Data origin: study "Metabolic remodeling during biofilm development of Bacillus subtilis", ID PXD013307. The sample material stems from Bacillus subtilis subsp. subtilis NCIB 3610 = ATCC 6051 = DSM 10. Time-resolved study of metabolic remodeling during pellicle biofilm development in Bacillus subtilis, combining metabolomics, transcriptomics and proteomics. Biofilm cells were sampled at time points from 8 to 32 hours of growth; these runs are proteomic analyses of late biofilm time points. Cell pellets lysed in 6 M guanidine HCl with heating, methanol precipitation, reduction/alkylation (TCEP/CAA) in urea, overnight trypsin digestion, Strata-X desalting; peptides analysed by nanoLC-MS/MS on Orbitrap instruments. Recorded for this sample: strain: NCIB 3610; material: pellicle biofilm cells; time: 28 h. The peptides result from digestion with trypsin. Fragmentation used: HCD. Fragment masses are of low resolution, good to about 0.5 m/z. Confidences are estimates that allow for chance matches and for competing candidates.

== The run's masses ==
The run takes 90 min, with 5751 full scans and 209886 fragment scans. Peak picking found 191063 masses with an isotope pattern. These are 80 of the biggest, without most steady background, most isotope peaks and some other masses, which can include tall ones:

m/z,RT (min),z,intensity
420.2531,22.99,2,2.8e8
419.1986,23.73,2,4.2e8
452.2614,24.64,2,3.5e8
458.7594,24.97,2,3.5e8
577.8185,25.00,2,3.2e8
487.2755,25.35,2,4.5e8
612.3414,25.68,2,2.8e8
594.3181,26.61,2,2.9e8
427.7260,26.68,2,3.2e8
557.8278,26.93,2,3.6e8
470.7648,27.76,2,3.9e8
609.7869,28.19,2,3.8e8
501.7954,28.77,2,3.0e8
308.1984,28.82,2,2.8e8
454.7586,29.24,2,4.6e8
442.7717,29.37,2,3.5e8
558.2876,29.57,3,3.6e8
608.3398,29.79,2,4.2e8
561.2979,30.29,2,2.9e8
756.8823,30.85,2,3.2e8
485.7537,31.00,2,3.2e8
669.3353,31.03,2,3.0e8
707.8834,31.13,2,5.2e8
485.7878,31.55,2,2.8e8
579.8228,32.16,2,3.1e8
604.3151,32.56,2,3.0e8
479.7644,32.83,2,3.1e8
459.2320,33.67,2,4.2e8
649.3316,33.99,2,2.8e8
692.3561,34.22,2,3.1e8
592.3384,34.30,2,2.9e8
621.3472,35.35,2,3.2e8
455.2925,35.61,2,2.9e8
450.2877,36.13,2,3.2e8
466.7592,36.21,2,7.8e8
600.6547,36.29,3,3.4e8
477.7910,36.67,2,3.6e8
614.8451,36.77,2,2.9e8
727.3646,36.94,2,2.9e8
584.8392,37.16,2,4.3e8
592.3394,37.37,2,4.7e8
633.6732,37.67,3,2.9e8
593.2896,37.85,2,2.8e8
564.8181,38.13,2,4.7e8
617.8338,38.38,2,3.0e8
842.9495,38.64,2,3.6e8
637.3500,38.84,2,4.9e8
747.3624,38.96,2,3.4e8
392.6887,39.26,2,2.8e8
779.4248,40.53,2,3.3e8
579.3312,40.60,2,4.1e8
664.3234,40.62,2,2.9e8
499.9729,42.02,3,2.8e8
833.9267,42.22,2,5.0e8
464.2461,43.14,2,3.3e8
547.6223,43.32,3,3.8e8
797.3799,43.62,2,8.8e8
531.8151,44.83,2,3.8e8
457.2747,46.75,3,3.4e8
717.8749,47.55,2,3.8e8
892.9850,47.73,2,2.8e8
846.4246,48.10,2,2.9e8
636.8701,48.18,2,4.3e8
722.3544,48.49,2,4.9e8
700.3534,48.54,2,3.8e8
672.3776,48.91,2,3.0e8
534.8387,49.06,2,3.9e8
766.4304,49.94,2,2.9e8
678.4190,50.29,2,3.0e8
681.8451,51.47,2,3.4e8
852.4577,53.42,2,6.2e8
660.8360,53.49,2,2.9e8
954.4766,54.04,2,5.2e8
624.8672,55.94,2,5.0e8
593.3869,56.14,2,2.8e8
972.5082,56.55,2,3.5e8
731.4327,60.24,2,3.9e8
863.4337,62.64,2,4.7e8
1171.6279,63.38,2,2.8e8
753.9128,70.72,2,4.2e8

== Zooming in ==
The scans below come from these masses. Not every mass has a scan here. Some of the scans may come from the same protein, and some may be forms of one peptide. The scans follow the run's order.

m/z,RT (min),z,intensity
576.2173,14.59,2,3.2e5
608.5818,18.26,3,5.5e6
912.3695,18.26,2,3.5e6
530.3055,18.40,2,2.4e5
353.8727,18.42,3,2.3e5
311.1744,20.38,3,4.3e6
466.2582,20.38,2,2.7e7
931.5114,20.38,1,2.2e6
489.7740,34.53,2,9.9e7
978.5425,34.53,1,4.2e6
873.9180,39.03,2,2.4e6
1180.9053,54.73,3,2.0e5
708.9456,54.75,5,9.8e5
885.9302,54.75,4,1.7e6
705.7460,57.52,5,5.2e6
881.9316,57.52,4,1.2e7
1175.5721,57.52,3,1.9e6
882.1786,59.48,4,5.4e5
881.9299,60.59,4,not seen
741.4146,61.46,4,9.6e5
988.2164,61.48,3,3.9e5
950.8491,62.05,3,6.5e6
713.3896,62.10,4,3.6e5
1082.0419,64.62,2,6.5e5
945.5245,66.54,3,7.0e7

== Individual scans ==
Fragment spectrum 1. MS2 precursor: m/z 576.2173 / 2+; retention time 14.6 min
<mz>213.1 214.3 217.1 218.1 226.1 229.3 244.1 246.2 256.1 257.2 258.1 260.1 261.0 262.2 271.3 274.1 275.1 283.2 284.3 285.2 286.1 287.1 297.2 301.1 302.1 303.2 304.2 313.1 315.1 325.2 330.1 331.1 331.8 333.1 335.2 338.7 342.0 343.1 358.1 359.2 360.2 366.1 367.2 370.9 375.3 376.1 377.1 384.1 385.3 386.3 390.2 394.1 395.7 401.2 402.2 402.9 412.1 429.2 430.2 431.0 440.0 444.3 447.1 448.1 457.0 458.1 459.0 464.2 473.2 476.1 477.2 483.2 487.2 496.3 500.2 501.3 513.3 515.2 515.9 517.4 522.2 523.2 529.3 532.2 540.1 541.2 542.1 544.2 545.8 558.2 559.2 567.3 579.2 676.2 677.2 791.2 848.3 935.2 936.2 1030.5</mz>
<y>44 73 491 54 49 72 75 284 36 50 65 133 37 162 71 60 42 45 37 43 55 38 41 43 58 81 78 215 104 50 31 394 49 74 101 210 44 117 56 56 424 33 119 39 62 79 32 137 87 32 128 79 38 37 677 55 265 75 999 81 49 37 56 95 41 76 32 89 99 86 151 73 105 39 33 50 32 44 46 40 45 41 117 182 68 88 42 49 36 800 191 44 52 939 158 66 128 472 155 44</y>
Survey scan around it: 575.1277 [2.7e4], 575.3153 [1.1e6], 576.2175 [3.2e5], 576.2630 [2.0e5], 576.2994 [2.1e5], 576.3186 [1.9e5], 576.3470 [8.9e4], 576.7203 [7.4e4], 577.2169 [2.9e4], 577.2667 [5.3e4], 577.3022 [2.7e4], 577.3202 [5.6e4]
Ion assignments:
- y2 +C(+57.02)R, 335.2
- y3 +E, 464.2
- y4 +D, 579.2
- y5 +P, 676.2
- y5^2, 338.7
- y6 +D, 791.2
- y7 +G, 848.3
- y8 +S, 935.2
- b2 +SE, 217.1
- b5 +SGD, 476.1
- y3-17, 447.1
- b3-18, 286.1
- b4-18, 343.1
- b5-18, 458.1
- a4, 333.1
- a5, 448.1
- b5-18 isotope, 459.0
- y5 isotope, 677.2
- y8 isotope, 936.2
Possible identities:
  SESGDPDEC(+57.02)R (confidence 0.99)
From: L-Lysine--8-amino-7-oxononanoate transaminase (bioK, P53555)

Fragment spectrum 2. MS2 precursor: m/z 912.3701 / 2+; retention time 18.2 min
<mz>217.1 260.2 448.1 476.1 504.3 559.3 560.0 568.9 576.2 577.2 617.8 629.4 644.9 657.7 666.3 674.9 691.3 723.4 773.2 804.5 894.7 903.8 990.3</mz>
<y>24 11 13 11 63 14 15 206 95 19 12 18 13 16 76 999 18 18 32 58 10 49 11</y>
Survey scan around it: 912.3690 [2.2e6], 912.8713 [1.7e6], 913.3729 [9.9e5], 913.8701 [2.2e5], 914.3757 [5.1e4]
Against scan 1, this peptide measures about 672.31 Da heavier. The peaks in common include that scan's b2 and b5. Moved by the same mass, divided by the ion's charge: scan 1's y5^2 to 674.9 (y10^2 here).
Ion assignments:
- y4, 576.2
- y5 +D, 691.3
- y7^2 +C(+57.02)R, 504.3
- y8^2 +E, 568.9
- y10^2 +PD, 674.9
- y13^2 +SGD, 804.5
- b2 +SE, 217.1
- b5 +SGD, 476.1
- y4 isotope, 577.2
Possible identities:
  SESGDPDEC(+57.02)RDQC(+57.02)LR (confidence 0.99)
From: L-Lysine--8-amino-7-oxononanoate transaminase (bioK, P53555)

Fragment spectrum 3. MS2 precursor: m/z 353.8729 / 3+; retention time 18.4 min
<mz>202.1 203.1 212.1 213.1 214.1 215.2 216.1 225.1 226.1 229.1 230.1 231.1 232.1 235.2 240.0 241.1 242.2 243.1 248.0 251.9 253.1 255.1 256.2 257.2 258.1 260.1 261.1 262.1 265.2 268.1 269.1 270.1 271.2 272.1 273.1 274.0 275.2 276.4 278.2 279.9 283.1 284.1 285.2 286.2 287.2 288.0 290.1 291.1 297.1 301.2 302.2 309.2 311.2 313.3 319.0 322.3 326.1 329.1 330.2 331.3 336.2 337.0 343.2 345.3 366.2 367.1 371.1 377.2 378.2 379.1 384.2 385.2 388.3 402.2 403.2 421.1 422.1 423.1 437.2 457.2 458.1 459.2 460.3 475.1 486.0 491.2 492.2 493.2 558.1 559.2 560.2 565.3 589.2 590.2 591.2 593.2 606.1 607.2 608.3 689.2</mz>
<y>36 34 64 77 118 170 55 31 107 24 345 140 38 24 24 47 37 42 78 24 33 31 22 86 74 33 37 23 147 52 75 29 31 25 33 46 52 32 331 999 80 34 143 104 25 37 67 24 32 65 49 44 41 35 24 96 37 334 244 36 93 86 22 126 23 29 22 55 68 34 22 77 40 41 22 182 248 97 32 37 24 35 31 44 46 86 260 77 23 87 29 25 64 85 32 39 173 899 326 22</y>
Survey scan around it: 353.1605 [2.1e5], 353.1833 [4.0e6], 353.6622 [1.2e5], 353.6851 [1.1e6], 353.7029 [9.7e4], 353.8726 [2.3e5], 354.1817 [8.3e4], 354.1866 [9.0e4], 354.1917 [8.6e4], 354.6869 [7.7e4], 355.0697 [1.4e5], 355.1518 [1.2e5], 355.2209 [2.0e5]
Ion assignments:
- y2 +KK, 275.2
- y3 +I, 388.3
- y6^2 +DDA, 345.3
- y2-18, 257.2
- a2 or y4^2, 230.1
Possible identities:
  KELDDAIKK (confidence 0.90)
From: L-Lysine--8-amino-7-oxononanoate transaminase (bioK, P53555)

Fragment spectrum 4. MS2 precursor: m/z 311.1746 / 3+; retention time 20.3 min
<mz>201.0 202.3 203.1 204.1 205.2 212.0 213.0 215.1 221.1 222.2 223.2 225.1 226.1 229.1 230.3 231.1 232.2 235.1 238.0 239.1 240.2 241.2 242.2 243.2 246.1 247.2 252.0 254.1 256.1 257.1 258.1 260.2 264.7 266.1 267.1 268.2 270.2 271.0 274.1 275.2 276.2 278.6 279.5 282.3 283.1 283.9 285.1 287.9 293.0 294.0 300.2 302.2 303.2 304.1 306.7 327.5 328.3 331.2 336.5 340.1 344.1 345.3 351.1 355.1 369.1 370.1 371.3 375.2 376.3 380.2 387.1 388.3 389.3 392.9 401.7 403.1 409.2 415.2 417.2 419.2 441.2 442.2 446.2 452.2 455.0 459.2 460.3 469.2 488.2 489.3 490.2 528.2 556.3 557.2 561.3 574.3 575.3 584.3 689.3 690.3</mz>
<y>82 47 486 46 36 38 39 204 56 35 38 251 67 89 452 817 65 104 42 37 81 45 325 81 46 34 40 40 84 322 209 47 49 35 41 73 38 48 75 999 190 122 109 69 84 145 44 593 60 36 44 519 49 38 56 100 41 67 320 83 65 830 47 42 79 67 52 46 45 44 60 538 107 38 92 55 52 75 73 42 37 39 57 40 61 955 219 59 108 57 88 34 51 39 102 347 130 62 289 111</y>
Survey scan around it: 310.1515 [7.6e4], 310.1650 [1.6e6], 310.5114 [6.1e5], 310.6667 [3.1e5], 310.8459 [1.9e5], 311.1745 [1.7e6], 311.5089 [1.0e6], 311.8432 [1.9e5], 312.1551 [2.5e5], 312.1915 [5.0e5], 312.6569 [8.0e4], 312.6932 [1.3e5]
Relative to scan 3, the neutral mass is about 128.09 Da lighter. Recurring here: that scan's y2, y3 and y6^2.
Ion assignments:
- y2 +KK, 275.2
- y3 +I, 388.3
- y4 +A, 459.2
- y4^2, 230.3
- y5 +D, 574.3
- y5^2, 287.9
- y6 +D, 689.3
- y6^2, 345.3
- y7^2 +L, 401.7
- y2-18, 257.1
- b2-18, 225.1
- b3-18, 340.1
- a2, 215.1
- y3 isotope, 389.3
- y4 isotope, 460.3
- y5 isotope, 575.3
- y6 isotope, 690.3
Possible identities:
  ELDDAIKK (confidence 0.99)
From: L-Lysine--8-amino-7-oxononanoate transaminase (bioK, P53555)

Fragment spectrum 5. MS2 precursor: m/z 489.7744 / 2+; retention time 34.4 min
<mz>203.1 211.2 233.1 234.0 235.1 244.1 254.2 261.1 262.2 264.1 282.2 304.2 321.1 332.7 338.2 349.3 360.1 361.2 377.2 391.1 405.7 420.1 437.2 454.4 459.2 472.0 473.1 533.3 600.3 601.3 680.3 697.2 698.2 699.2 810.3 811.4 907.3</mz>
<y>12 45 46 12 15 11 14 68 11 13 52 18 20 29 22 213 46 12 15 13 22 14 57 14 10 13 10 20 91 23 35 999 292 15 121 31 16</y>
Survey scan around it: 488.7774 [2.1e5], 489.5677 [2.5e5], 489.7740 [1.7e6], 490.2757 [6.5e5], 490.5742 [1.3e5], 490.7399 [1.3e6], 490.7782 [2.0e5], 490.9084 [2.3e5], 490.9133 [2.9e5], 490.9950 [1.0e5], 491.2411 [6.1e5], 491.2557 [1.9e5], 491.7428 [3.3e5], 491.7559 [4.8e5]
Ion assignments:
- y2 +YR, 338.2
- y3 +V, 437.2
- y4 +Y, 600.3
- y5 +P, 697.2
- y5^2, 349.3
- y6 +I, 810.3
- y6^2, 405.7
- b3 +API, 282.2
- y2-17, 321.1
- y5-17, 680.3
- y4 isotope, 601.3
- y5 isotope, 698.2
- y6 isotope, 811.4
Possible identities:
  APIPYVYR (confidence 0.99)
From: L-Lysine--8-amino-7-oxononanoate transaminase (bioK, P53555)

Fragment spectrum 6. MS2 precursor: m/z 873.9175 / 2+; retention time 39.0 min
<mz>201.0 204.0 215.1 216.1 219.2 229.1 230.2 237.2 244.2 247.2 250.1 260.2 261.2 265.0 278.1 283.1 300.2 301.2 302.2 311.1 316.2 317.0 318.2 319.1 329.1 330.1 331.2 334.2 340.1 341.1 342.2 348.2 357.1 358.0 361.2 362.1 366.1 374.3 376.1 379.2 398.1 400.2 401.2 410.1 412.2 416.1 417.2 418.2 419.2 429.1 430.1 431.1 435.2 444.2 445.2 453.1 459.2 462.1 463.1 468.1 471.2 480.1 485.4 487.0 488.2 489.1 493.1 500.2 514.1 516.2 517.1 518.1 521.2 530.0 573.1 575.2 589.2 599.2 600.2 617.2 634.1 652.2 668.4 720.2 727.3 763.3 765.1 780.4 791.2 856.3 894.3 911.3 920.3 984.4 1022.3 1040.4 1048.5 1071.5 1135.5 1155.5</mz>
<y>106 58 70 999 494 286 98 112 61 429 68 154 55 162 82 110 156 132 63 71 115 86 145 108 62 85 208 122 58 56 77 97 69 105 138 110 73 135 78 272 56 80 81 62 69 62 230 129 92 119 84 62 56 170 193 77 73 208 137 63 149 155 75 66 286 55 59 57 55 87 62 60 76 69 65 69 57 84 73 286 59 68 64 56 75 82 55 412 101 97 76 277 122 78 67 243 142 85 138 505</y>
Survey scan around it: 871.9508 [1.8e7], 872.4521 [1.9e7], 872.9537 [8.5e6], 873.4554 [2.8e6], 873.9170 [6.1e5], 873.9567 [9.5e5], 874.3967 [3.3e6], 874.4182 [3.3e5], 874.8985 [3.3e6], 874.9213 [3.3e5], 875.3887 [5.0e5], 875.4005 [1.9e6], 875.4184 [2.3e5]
Ion assignments:
- y2 +LK, 260.2
- y3 +A, 331.2
- y4 +I, 444.2
- y10, 1048.5
- y11 +S, 1135.5
- b2 +VF, 247.2
- b3 +Y, 410.1
- b2-18, 229.1
- a2, 219.2
Possible identities:
  VFYSDSGAEAM(+15.99)EIALK (confidence 0.98)
From: L-Lysine--8-amino-7-oxononanoate transaminase (bioK, P53555)

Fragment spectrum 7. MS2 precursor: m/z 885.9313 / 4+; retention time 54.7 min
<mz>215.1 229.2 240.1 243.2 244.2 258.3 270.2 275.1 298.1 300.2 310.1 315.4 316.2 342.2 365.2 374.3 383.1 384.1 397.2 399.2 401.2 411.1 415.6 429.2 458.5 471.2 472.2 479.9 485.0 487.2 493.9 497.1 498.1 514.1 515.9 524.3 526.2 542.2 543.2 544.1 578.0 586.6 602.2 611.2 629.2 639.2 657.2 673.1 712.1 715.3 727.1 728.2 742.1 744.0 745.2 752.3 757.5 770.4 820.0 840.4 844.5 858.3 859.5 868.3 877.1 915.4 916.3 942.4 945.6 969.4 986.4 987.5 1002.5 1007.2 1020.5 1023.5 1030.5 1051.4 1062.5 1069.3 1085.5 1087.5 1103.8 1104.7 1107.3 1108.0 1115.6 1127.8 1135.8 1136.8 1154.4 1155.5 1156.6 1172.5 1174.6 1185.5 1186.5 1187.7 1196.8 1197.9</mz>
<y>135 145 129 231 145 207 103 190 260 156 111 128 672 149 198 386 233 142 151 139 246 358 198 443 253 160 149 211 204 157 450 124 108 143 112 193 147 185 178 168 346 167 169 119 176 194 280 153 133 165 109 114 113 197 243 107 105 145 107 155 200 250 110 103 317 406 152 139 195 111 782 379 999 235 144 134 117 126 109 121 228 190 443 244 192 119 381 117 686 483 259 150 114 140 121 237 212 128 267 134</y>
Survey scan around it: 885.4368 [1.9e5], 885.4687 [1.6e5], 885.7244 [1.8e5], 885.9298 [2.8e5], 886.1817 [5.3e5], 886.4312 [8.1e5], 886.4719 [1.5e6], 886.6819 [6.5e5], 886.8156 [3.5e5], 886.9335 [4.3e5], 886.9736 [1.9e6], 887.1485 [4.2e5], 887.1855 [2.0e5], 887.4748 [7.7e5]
Ion assignments:
- y2 +YK, 310.1
- y3 +S, 397.2
- y4 +E, 526.2
- y5 +F, 673.1
- y8 +PLM(+15.99), 1030.5
- y9 +G, 1087.5
- y16^2, 1007.2
- y18^2 +SI, 1107.3
- y19^2 +G, 1135.8
- b7, 745.2
- b8 +I, 858.3
- b9 +G, 915.4
- b10 +A, 986.4
- b10^2, 493.9
- b11 +V, 1085.5
- b12 +S, 1172.5
- b18-18^2, 877.1
- b8 isotope, 859.5
- b9 isotope, 916.3
- b10 isotope, 987.5
Possible identities:
  NGYHGDTIGAVSVGSIELFHHVYGPLM(+15.99)FESYK (confidence 0.99)
From: L-Lysine--8-amino-7-oxononanoate transaminase (bioK, P53555)

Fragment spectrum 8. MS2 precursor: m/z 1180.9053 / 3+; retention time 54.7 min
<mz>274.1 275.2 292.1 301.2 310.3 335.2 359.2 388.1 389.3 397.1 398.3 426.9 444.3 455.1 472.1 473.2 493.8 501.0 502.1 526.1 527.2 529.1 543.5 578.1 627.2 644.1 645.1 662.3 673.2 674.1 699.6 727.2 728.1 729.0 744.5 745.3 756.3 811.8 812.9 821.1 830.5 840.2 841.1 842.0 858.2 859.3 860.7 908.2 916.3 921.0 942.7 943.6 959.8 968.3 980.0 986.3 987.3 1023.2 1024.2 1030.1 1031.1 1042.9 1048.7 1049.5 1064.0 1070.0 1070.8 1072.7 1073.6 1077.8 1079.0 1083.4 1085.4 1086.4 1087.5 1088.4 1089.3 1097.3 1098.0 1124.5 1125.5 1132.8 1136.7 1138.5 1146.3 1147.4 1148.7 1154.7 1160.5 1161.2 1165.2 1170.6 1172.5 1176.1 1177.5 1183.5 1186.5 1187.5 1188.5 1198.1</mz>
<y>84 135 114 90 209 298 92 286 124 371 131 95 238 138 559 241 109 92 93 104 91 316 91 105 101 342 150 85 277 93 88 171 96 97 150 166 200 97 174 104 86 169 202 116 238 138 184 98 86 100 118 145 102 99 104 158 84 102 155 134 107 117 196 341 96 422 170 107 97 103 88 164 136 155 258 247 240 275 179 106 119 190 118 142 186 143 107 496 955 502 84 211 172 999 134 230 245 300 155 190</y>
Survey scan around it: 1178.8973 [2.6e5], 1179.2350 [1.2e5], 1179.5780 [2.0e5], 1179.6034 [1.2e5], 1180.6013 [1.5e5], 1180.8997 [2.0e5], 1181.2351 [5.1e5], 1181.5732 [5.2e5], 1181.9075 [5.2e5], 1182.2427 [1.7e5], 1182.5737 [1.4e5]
The same neutral mass as scan 7, at another charge and at about the same time. The peaks in common include scan 7's b10^2, b11, b12, y2, y3, y4, y5 and y9.
Ion assignments:
- y2 +YK, 310.3
- y3 +S, 397.1
- y4 +E, 526.1
- y5 +F, 673.2
- y9, 1087.5
- b4, 472.1
- b5 +G, 529.1
- b6 +D, 644.1
- b7 +T, 745.3
- b8 +I, 858.2
- b10 +GA, 986.3
- b10^2, 493.8
- b11 +V, 1085.4
- b12 +S, 1172.5
- b22^2, 1146.3
- y20-18^2, 1176.1
- b7-18, 727.2
- b10-18, 968.3
- y3 isotope, 398.3
- b4 isotope, 473.2
- b6 isotope, 645.1
- y5 isotope, 674.1
- b7-18 isotope, 728.1
- b8 isotope, 859.3
- b10 isotope, 987.3
Possible identities:
  NGYHGDTIGAVSVGSIELFHHVYGPLM(+15.99)FESYK (confidence 0.99)
From: L-Lysine--8-amino-7-oxononanoate transaminase (bioK, P53555)

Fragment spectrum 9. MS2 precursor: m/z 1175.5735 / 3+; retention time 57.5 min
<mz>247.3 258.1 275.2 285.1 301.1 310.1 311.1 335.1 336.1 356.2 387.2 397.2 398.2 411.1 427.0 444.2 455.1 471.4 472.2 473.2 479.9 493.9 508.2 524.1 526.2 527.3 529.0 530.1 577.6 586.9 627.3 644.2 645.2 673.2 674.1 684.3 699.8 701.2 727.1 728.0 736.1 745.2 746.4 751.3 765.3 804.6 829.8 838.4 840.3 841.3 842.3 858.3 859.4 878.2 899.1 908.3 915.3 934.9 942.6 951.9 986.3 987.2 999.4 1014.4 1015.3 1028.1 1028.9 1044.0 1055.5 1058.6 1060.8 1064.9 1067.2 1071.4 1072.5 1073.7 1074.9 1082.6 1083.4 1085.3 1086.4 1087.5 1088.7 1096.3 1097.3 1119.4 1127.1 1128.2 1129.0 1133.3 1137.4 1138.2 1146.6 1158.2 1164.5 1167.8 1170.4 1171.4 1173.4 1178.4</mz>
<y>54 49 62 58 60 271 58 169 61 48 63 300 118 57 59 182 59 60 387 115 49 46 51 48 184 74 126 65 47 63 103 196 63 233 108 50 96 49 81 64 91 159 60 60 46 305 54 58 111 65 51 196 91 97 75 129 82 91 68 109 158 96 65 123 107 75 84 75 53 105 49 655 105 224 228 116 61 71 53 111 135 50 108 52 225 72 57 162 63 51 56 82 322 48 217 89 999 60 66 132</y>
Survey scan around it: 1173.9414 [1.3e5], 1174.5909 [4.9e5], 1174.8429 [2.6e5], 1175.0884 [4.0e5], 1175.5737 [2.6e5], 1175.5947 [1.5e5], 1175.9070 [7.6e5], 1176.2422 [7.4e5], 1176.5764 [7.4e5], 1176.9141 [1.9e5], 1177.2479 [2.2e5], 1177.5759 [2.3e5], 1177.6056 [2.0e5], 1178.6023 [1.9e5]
Against scan 8, the neutral mass is about 16.00 Da lighter. Shared peaks include that scan's b7, b8, b10, b11, y2, y3, y4 and y5. Shifted by that mass: scan 8's y9 to 1071.4.
Ion assignments:
- y2 +YK, 310.1
- y3 +S, 397.2
- y4 +E, 526.2
- y5 +F, 673.2
- y8 +PLM, 1014.4
- y9 +G, 1071.4
- y17^2, 1055.5
- b3 +NGY, 335.1
- b4 +H, 472.2
- b5 +G, 529.0
- b6 +D, 644.2
- b7 +T, 745.2
- b8 +I, 858.3
- b9 +G, 915.3
- b10 +A, 986.3
- b11 +V, 1085.3
- b20^2, 1028.1
- b8-18, 840.3
- y13^2 or y6, 804.6
- b4 isotope, 473.2
- y4 isotope, 527.3
- b6 isotope, 645.2
- y5 isotope, 674.1
- b8 isotope, 859.4
- b10 isotope, 987.2
Possible identities:
  NGYHGDTIGAVSVGSIELFHHVYGPLMFESYK (confidence 0.98)
From: L-Lysine--8-amino-7-oxononanoate transaminase (bioK, P53555)

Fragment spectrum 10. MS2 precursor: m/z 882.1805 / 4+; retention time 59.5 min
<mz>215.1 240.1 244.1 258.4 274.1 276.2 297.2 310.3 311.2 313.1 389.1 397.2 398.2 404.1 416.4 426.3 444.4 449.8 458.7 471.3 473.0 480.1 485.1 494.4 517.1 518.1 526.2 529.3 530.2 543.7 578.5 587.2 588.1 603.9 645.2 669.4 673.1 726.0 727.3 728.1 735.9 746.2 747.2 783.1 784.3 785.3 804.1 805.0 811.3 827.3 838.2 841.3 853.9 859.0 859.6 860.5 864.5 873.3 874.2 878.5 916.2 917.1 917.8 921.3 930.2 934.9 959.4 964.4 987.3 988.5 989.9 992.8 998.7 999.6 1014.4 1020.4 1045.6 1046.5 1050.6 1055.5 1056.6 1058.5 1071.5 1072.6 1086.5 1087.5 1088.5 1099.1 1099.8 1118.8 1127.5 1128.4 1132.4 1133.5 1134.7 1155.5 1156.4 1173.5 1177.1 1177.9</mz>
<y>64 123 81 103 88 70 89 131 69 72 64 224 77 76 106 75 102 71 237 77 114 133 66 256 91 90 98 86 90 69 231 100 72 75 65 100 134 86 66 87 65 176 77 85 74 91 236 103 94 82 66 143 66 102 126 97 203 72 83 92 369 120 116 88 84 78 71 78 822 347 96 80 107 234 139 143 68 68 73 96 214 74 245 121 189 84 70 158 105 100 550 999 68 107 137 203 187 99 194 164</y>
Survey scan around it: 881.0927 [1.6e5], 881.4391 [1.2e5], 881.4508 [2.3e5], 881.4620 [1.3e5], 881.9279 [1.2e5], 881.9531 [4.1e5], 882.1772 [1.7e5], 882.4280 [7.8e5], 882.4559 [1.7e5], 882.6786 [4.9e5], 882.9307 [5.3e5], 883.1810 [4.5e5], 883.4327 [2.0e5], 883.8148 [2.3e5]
Compared with scan 9, the neutral mass is about 0.99 Da heavier. Shared peaks include scan 9's y2, y3, y4, y5, y8, y9 and y17^2.
Ion assignments:
- y2 +YK, 310.3
- y3 +S, 397.2
- y4 +E, 526.2
- y5 +F, 673.1
- y6 +M, 804.1
- y8 +PL, 1014.4
- y9 +G, 1071.5
- y12^2 +HVY, 735.9
- y17^2, 1055.5
- y18^2 +S, 1099.1
- y19^2 +G, 1127.5
- y20^2 +V, 1177.1
- b4, 473.0
- b5 +G, 530.2
- b6 +D, 645.2
- b7 +T, 746.2
- b9 +IG, 916.2
- b9^2, 458.7
- b10 +A, 987.3
- b11 +V, 1086.5
- b11^2, 543.7
- b12 +S, 1173.5
- b12^2, 587.2
- b7-18, 728.1
- b12-18, 1155.5
- y3 isotope, 398.2
- b7 isotope, 747.2
- y6 isotope, 805.0
- b9 isotope, 917.1
- y9 isotope, 1072.6
- b11 isotope, 1087.5
- b12-18 isotope, 1156.4
Possible identities:
  N(+0.98)GYHGDTIGAVSVGSIELFHHVYGPLMFESYK (confidence 0.95)
From: L-Lysine--8-amino-7-oxononanoate transaminase (bioK, P53555)

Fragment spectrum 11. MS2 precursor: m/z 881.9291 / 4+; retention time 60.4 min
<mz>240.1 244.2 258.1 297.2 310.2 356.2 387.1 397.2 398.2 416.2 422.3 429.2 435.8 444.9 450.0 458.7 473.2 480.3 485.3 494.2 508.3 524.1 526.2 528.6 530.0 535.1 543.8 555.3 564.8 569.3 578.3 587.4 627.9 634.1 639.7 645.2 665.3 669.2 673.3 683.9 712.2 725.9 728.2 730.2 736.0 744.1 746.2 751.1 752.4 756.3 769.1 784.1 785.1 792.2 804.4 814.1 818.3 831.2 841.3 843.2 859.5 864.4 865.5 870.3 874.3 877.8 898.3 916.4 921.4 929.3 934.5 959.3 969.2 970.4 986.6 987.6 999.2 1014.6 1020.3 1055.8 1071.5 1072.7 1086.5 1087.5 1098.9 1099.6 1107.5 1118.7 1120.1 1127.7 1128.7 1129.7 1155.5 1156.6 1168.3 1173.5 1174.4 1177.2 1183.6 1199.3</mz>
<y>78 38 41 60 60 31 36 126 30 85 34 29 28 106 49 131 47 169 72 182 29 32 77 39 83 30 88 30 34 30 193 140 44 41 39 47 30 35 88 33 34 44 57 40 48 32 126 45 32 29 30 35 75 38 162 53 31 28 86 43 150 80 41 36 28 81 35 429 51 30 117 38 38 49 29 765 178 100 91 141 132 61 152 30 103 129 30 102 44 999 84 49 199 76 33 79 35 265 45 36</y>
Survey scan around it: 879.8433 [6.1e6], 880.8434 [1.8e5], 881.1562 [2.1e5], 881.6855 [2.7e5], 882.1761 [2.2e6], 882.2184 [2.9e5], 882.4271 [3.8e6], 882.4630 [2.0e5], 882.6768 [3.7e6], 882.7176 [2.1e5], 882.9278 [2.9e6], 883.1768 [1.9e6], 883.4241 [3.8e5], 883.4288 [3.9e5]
Same neutral mass as scan 9, in a different charge state, but 3 min later. Recurring here: that scan's b10, y2, y3, y4, y5, y8, y9 and y17^2.
Ion assignments:
- y2 +YK, 310.2
- y3 +S, 397.2
- y4 +E, 526.2
- y5 +F, 673.3
- y6 +M, 804.4
- y8 +PL, 1014.6
- y9 +G, 1071.5
- y15^2, 934.5
- y16^2 +E, 999.2
- y17^2 +I, 1055.8
- y18^2 +S, 1098.9
- y19^2 +G, 1127.7
- y20^2 +V, 1177.2
- b10, 986.6
- b12-17, 1155.5
- b8-17 or y22-18^3, 841.3
- y30^3 or y19-18^2, 1118.7
- y3 isotope, 398.2
- y9 isotope, 1072.7
- b12-17 isotope, 1156.6
Possible identities:
  NGYHGDTIGAVSVGSIELFHHVYGPLMFESYK (confidence 0.99)
From: L-Lysine--8-amino-7-oxononanoate transaminase (bioK, P53555)

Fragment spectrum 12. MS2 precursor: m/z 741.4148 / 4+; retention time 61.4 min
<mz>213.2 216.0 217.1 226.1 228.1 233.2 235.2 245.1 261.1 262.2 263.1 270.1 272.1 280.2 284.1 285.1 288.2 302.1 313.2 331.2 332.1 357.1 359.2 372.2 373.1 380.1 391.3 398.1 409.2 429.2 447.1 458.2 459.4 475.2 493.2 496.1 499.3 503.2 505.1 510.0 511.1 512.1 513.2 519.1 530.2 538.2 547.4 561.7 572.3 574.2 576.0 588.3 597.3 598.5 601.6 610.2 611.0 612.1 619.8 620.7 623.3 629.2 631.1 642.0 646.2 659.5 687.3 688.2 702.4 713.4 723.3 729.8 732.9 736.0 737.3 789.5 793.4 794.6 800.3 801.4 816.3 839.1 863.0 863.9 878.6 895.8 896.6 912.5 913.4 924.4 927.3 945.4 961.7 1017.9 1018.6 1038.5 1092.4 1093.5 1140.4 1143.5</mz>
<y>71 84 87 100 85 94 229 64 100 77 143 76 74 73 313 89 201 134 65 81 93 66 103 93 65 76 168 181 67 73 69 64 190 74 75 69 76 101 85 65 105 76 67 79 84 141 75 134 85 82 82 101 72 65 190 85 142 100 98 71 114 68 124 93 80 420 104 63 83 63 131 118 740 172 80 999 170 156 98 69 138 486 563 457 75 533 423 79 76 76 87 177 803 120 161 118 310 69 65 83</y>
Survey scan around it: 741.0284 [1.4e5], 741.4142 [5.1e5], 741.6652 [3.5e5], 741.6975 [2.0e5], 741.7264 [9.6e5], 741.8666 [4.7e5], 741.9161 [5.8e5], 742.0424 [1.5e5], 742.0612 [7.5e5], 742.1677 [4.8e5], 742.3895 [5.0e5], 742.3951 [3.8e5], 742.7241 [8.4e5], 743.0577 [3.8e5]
Ion assignments:
- y3 +PKK, 372.2
- y4 +S, 459.4
- y5 +I, 572.3
- y6 +D, 687.3
- y7 +I, 800.3
- y10 +ETL, 1143.5
- y16^2, 863.0
- y17^2 +V, 912.5
- b4, 409.2
- b6 +TL, 623.3
- b8 +LG, 793.4
- b9 +M, 924.4
- b12^2 +TNV, 619.8
Possible identities:
  IAHSTLLGMTNVPATQLAETLIDISPKK (confidence 0.99)
From: L-Lysine--8-amino-7-oxononanoate transaminase (bioK, P53555)

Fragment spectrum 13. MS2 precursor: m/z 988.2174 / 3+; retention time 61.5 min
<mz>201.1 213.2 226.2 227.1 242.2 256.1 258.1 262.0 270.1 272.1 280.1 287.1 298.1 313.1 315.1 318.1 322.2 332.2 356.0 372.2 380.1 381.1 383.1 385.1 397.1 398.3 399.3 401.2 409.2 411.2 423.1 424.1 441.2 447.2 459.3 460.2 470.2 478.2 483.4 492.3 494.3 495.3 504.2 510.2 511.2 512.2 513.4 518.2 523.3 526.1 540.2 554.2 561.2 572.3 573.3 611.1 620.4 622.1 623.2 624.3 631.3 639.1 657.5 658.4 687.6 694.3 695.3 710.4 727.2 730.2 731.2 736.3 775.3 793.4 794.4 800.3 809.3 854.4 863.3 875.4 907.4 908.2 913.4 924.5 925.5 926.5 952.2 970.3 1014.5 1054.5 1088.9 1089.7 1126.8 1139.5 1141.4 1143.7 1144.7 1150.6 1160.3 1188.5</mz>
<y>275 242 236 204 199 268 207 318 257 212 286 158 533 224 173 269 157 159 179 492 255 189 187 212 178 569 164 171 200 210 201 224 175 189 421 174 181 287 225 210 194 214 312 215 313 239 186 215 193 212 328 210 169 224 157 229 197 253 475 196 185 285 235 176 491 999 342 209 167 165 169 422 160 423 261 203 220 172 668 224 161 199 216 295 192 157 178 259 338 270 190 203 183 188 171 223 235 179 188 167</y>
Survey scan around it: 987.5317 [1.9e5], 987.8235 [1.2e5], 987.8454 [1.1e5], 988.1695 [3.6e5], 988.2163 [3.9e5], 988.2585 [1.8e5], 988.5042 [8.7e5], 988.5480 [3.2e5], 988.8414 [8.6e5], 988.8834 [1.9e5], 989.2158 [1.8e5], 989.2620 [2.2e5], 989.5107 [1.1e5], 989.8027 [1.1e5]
Same neutral mass as scan 12, at another charge and at about the same time. Shared peaks include that scan's b9, y3, y4, y5, y6, y7, y10 and y16^2.
Ion assignments:
- y3 +PKK, 372.2
- y4 +S, 459.3
- y5 +I, 572.3
- y6 +D, 687.6
- y7 +I, 800.3
- y8 +L, 913.4
- y9 +T, 1014.5
- y10 +E, 1143.7
- y16^2, 863.3
- b3 +IAH, 322.2
- b4 +S, 409.2
- b5 +T, 510.2
- b6 +L, 623.2
- b7 +L, 736.3
- b8 +G, 793.4
- b9 +M, 924.5
- b11 +TN, 1139.5
- y4 isotope, 460.2
- b6 isotope, 624.3
- b8 isotope, 794.4
- b9 isotope, 925.5
Possible identities:
  IAHSTLLGMTNVPATQLAETLIDISPKK (confidence 0.99)
From: L-Lysine--8-amino-7-oxononanoate transaminase (bioK, P53555)

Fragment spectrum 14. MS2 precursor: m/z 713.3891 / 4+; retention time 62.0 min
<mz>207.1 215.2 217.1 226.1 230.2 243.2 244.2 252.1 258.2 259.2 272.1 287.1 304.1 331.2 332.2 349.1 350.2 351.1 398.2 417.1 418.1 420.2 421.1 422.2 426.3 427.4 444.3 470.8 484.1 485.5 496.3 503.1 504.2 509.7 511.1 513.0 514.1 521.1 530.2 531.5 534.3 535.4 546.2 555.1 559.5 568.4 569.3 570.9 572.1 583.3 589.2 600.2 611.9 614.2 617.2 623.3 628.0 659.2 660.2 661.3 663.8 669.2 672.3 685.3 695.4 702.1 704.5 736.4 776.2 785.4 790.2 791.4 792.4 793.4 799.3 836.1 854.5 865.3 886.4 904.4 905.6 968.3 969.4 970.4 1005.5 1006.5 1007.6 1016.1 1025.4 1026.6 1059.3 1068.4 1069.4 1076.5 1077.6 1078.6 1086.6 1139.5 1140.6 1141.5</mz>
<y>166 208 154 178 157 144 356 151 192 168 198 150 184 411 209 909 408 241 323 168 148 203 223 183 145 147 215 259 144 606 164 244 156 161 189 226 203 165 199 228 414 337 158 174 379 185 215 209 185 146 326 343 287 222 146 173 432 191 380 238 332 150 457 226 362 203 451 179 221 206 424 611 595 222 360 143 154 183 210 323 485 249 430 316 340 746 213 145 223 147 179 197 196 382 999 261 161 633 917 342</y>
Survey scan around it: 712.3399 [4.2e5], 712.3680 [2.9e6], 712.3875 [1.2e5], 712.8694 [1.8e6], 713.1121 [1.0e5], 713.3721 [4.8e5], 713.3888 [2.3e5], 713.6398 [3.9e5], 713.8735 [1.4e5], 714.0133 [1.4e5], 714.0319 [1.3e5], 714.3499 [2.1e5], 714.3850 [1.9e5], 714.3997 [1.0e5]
Ion assignments:
- y2 +PK, 244.2
- y3 +S, 331.2
- y4 +I, 444.3
- y5 +D, 559.5
- y6 +I, 672.3
- y7 +L, 785.4
- y8 +T, 886.4
- y10 +AE, 1086.6
- y15^2, 799.3
- y17^2 +NV, 905.6
- b6, 623.3
- b7 +L, 736.4
- b9^2 +GM(+15.99), 470.8
- b12^2 +TNV, 628.0
- y4-18, 426.3
- b3-18, 304.1
Possible identities:
  IAHSTLLGM(+15.99)TNVPATQLAETLIDISPK (confidence 0.99)
From: L-Lysine--8-amino-7-oxononanoate transaminase (bioK, P53555)

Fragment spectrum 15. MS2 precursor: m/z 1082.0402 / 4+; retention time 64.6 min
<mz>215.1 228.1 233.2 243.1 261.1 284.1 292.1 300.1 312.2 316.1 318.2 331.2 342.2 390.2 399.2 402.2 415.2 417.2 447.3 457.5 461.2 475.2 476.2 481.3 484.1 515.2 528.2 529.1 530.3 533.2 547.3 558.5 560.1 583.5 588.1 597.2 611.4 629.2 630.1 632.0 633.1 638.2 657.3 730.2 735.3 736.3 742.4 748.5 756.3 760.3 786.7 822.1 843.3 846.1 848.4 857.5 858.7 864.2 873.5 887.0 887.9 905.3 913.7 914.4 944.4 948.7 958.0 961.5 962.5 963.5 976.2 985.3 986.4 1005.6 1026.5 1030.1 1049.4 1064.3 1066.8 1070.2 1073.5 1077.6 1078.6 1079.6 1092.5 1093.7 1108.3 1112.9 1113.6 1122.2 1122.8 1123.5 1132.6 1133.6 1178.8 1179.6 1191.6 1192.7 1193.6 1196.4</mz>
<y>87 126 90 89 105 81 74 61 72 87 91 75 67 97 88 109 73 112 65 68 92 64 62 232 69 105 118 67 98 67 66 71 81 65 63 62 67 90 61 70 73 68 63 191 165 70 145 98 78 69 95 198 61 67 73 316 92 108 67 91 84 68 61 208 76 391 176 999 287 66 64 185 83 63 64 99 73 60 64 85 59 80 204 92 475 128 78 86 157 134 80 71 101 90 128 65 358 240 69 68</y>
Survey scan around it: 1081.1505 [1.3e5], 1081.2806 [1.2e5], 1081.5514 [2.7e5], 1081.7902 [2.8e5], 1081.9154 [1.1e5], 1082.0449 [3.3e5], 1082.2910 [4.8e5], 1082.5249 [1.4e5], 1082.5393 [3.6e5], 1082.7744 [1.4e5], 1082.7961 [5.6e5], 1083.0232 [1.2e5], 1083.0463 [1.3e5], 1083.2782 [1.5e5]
Ion assignments:
- y3 +GVR, 331.2
- y4 +A, 402.2
- y5 +L, 515.2
- y7 +GY, 735.3
- y9 +PE, 961.5
- y9^2, 481.3
- y10 +M, 1092.5
- y11 +V, 1191.6
- b2 +EL, 243.1
- b14^2, 822.1
- b15^2 +A, 857.5
- b19^2, 1078.6
- b20^2 +S, 1122.2
- b24^3, 887.0
- y9-17, 944.4
- b21-18^2, 1178.8
- a2, 215.1
- y7 isotope, 736.3
- y9 isotope, 962.5
- y10 isotope, 1093.7
- y11 isotope, 1192.7
Possible identities:
  ELAQLLEEHHEEIAALSIESMVQGASGM(+15.99)IVMPEGYLAGVR at M+1 (confidence 0.50)
  ELAQLLEEHHEEIAALSIESM(+15.99)VQGASGMIVMPEGYLAGVR at M+1 (confidence 0.40)
The doubt is over which residue is modified.
From: L-Lysine--8-amino-7-oxononanoate transaminase (bioK, P53555)

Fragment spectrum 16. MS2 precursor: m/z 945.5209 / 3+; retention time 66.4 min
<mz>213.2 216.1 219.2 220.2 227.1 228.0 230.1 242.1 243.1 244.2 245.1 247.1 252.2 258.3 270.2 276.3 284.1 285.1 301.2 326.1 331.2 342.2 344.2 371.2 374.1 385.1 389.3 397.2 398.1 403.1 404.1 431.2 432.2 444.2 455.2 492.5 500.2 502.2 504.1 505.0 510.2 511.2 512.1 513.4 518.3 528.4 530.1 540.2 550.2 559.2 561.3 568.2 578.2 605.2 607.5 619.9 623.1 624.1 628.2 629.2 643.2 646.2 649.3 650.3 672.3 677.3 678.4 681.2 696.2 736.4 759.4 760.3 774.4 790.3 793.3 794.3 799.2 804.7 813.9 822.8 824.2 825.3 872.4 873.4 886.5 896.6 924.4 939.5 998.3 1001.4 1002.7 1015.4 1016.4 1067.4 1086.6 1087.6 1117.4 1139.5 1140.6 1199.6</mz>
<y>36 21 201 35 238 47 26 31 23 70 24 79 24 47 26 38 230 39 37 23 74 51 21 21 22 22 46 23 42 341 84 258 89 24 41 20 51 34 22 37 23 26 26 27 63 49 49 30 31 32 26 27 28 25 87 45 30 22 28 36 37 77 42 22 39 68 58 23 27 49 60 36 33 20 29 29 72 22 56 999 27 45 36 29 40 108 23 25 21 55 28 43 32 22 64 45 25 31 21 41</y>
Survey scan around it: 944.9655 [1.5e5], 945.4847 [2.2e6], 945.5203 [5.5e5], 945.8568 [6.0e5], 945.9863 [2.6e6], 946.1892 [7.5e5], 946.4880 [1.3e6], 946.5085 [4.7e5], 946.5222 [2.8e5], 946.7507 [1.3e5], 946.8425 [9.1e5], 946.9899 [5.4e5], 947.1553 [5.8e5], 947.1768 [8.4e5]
Against scan 14, the neutral mass is about 15.99 Da lighter. The peaks in common include scan 14's b7, y2, y3, y5, y8 and y10.
Ion assignments:
- y2 +PK, 244.2
- y3 +S, 331.2
- y5 +DI, 559.2
- y8 +TLI, 886.5
- y10 +AE, 1086.6
- y11 +L, 1199.6
- b7, 736.4
- b11, 1139.5
- y2-17, 227.1
- y17-18^2 or a9, 896.6
- y10 isotope, 1087.6
- b11 isotope, 1140.6
Possible identities:
  IAHSTLLGMTNVPATQLAETLIDISPK (confidence 0.99)
From: L-Lysine--8-amino-7-oxononanoate transaminase (bioK, P53555)

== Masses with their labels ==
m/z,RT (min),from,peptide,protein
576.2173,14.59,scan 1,SESGDPDEC(+57.02)R,bioK
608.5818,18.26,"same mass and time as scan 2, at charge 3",SESGDPDEC(+57.02)RDQC(+57.02)LR,bioK
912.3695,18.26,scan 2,SESGDPDEC(+57.02)RDQC(+57.02)LR,bioK
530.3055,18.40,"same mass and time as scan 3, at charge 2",KELDDAIKK,bioK
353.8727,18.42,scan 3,KELDDAIKK,bioK
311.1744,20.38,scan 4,ELDDAIKK,bioK
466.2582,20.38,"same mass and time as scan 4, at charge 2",ELDDAIKK,bioK
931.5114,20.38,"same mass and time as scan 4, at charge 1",ELDDAIKK,bioK
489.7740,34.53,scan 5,APIPYVYR,bioK
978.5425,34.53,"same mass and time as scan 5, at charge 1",APIPYVYR,bioK
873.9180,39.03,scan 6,VFYSDSGAEAM(+15.99)EIALK,bioK
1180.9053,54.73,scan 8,NGYHGDTIGAVSVGSIELFHHVYGPLM(+15.99)FESYK,bioK
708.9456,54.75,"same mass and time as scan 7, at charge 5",NGYHGDTIGAVSVGSIELFHHVYGPLM(+15.99)FESYK,bioK
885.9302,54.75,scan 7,NGYHGDTIGAVSVGSIELFHHVYGPLM(+15.99)FESYK,bioK
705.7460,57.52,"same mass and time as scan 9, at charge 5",NGYHGDTIGAVSVGSIELFHHVYGPLMFESYK,bioK
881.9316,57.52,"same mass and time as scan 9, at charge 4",NGYHGDTIGAVSVGSIELFHHVYGPLMFESYK,bioK
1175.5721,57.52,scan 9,NGYHGDTIGAVSVGSIELFHHVYGPLMFESYK,bioK
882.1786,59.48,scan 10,N(+0.98)GYHGDTIGAVSVGSIELFHHVYGPLMFESYK,bioK
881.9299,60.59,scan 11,NGYHGDTIGAVSVGSIELFHHVYGPLMFESYK,bioK
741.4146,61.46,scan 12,IAHSTLLGMTNVPATQLAETLIDISPKK,bioK
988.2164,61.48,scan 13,IAHSTLLGMTNVPATQLAETLIDISPKK,bioK
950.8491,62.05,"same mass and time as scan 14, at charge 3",IAHSTLLGM(+15.99)TNVPATQLAETLIDISPK,bioK
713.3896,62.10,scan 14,IAHSTLLGM(+15.99)TNVPATQLAETLIDISPK,bioK
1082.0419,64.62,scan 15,ELAQLLEEHHEEIAALSIESMVQGASGM(+15.99)IVMPEGYLAGVR at M+1 (site uncertain),bioK
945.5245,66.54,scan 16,IAHSTLLGMTNVPATQLAETLIDISPK,bioK

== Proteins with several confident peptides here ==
- Scans 1, 2, 3, 4, 5, 6, 7, 8, 9, 10, 11, 12, 13, 14, 15 and 16: 10 peptides of L-Lysine--8-amino-7-oxononanoate transaminase (bioK, P53555). These scans cover residues 63-71, 76-103, 107-122 and 144-238 of its 448 residues.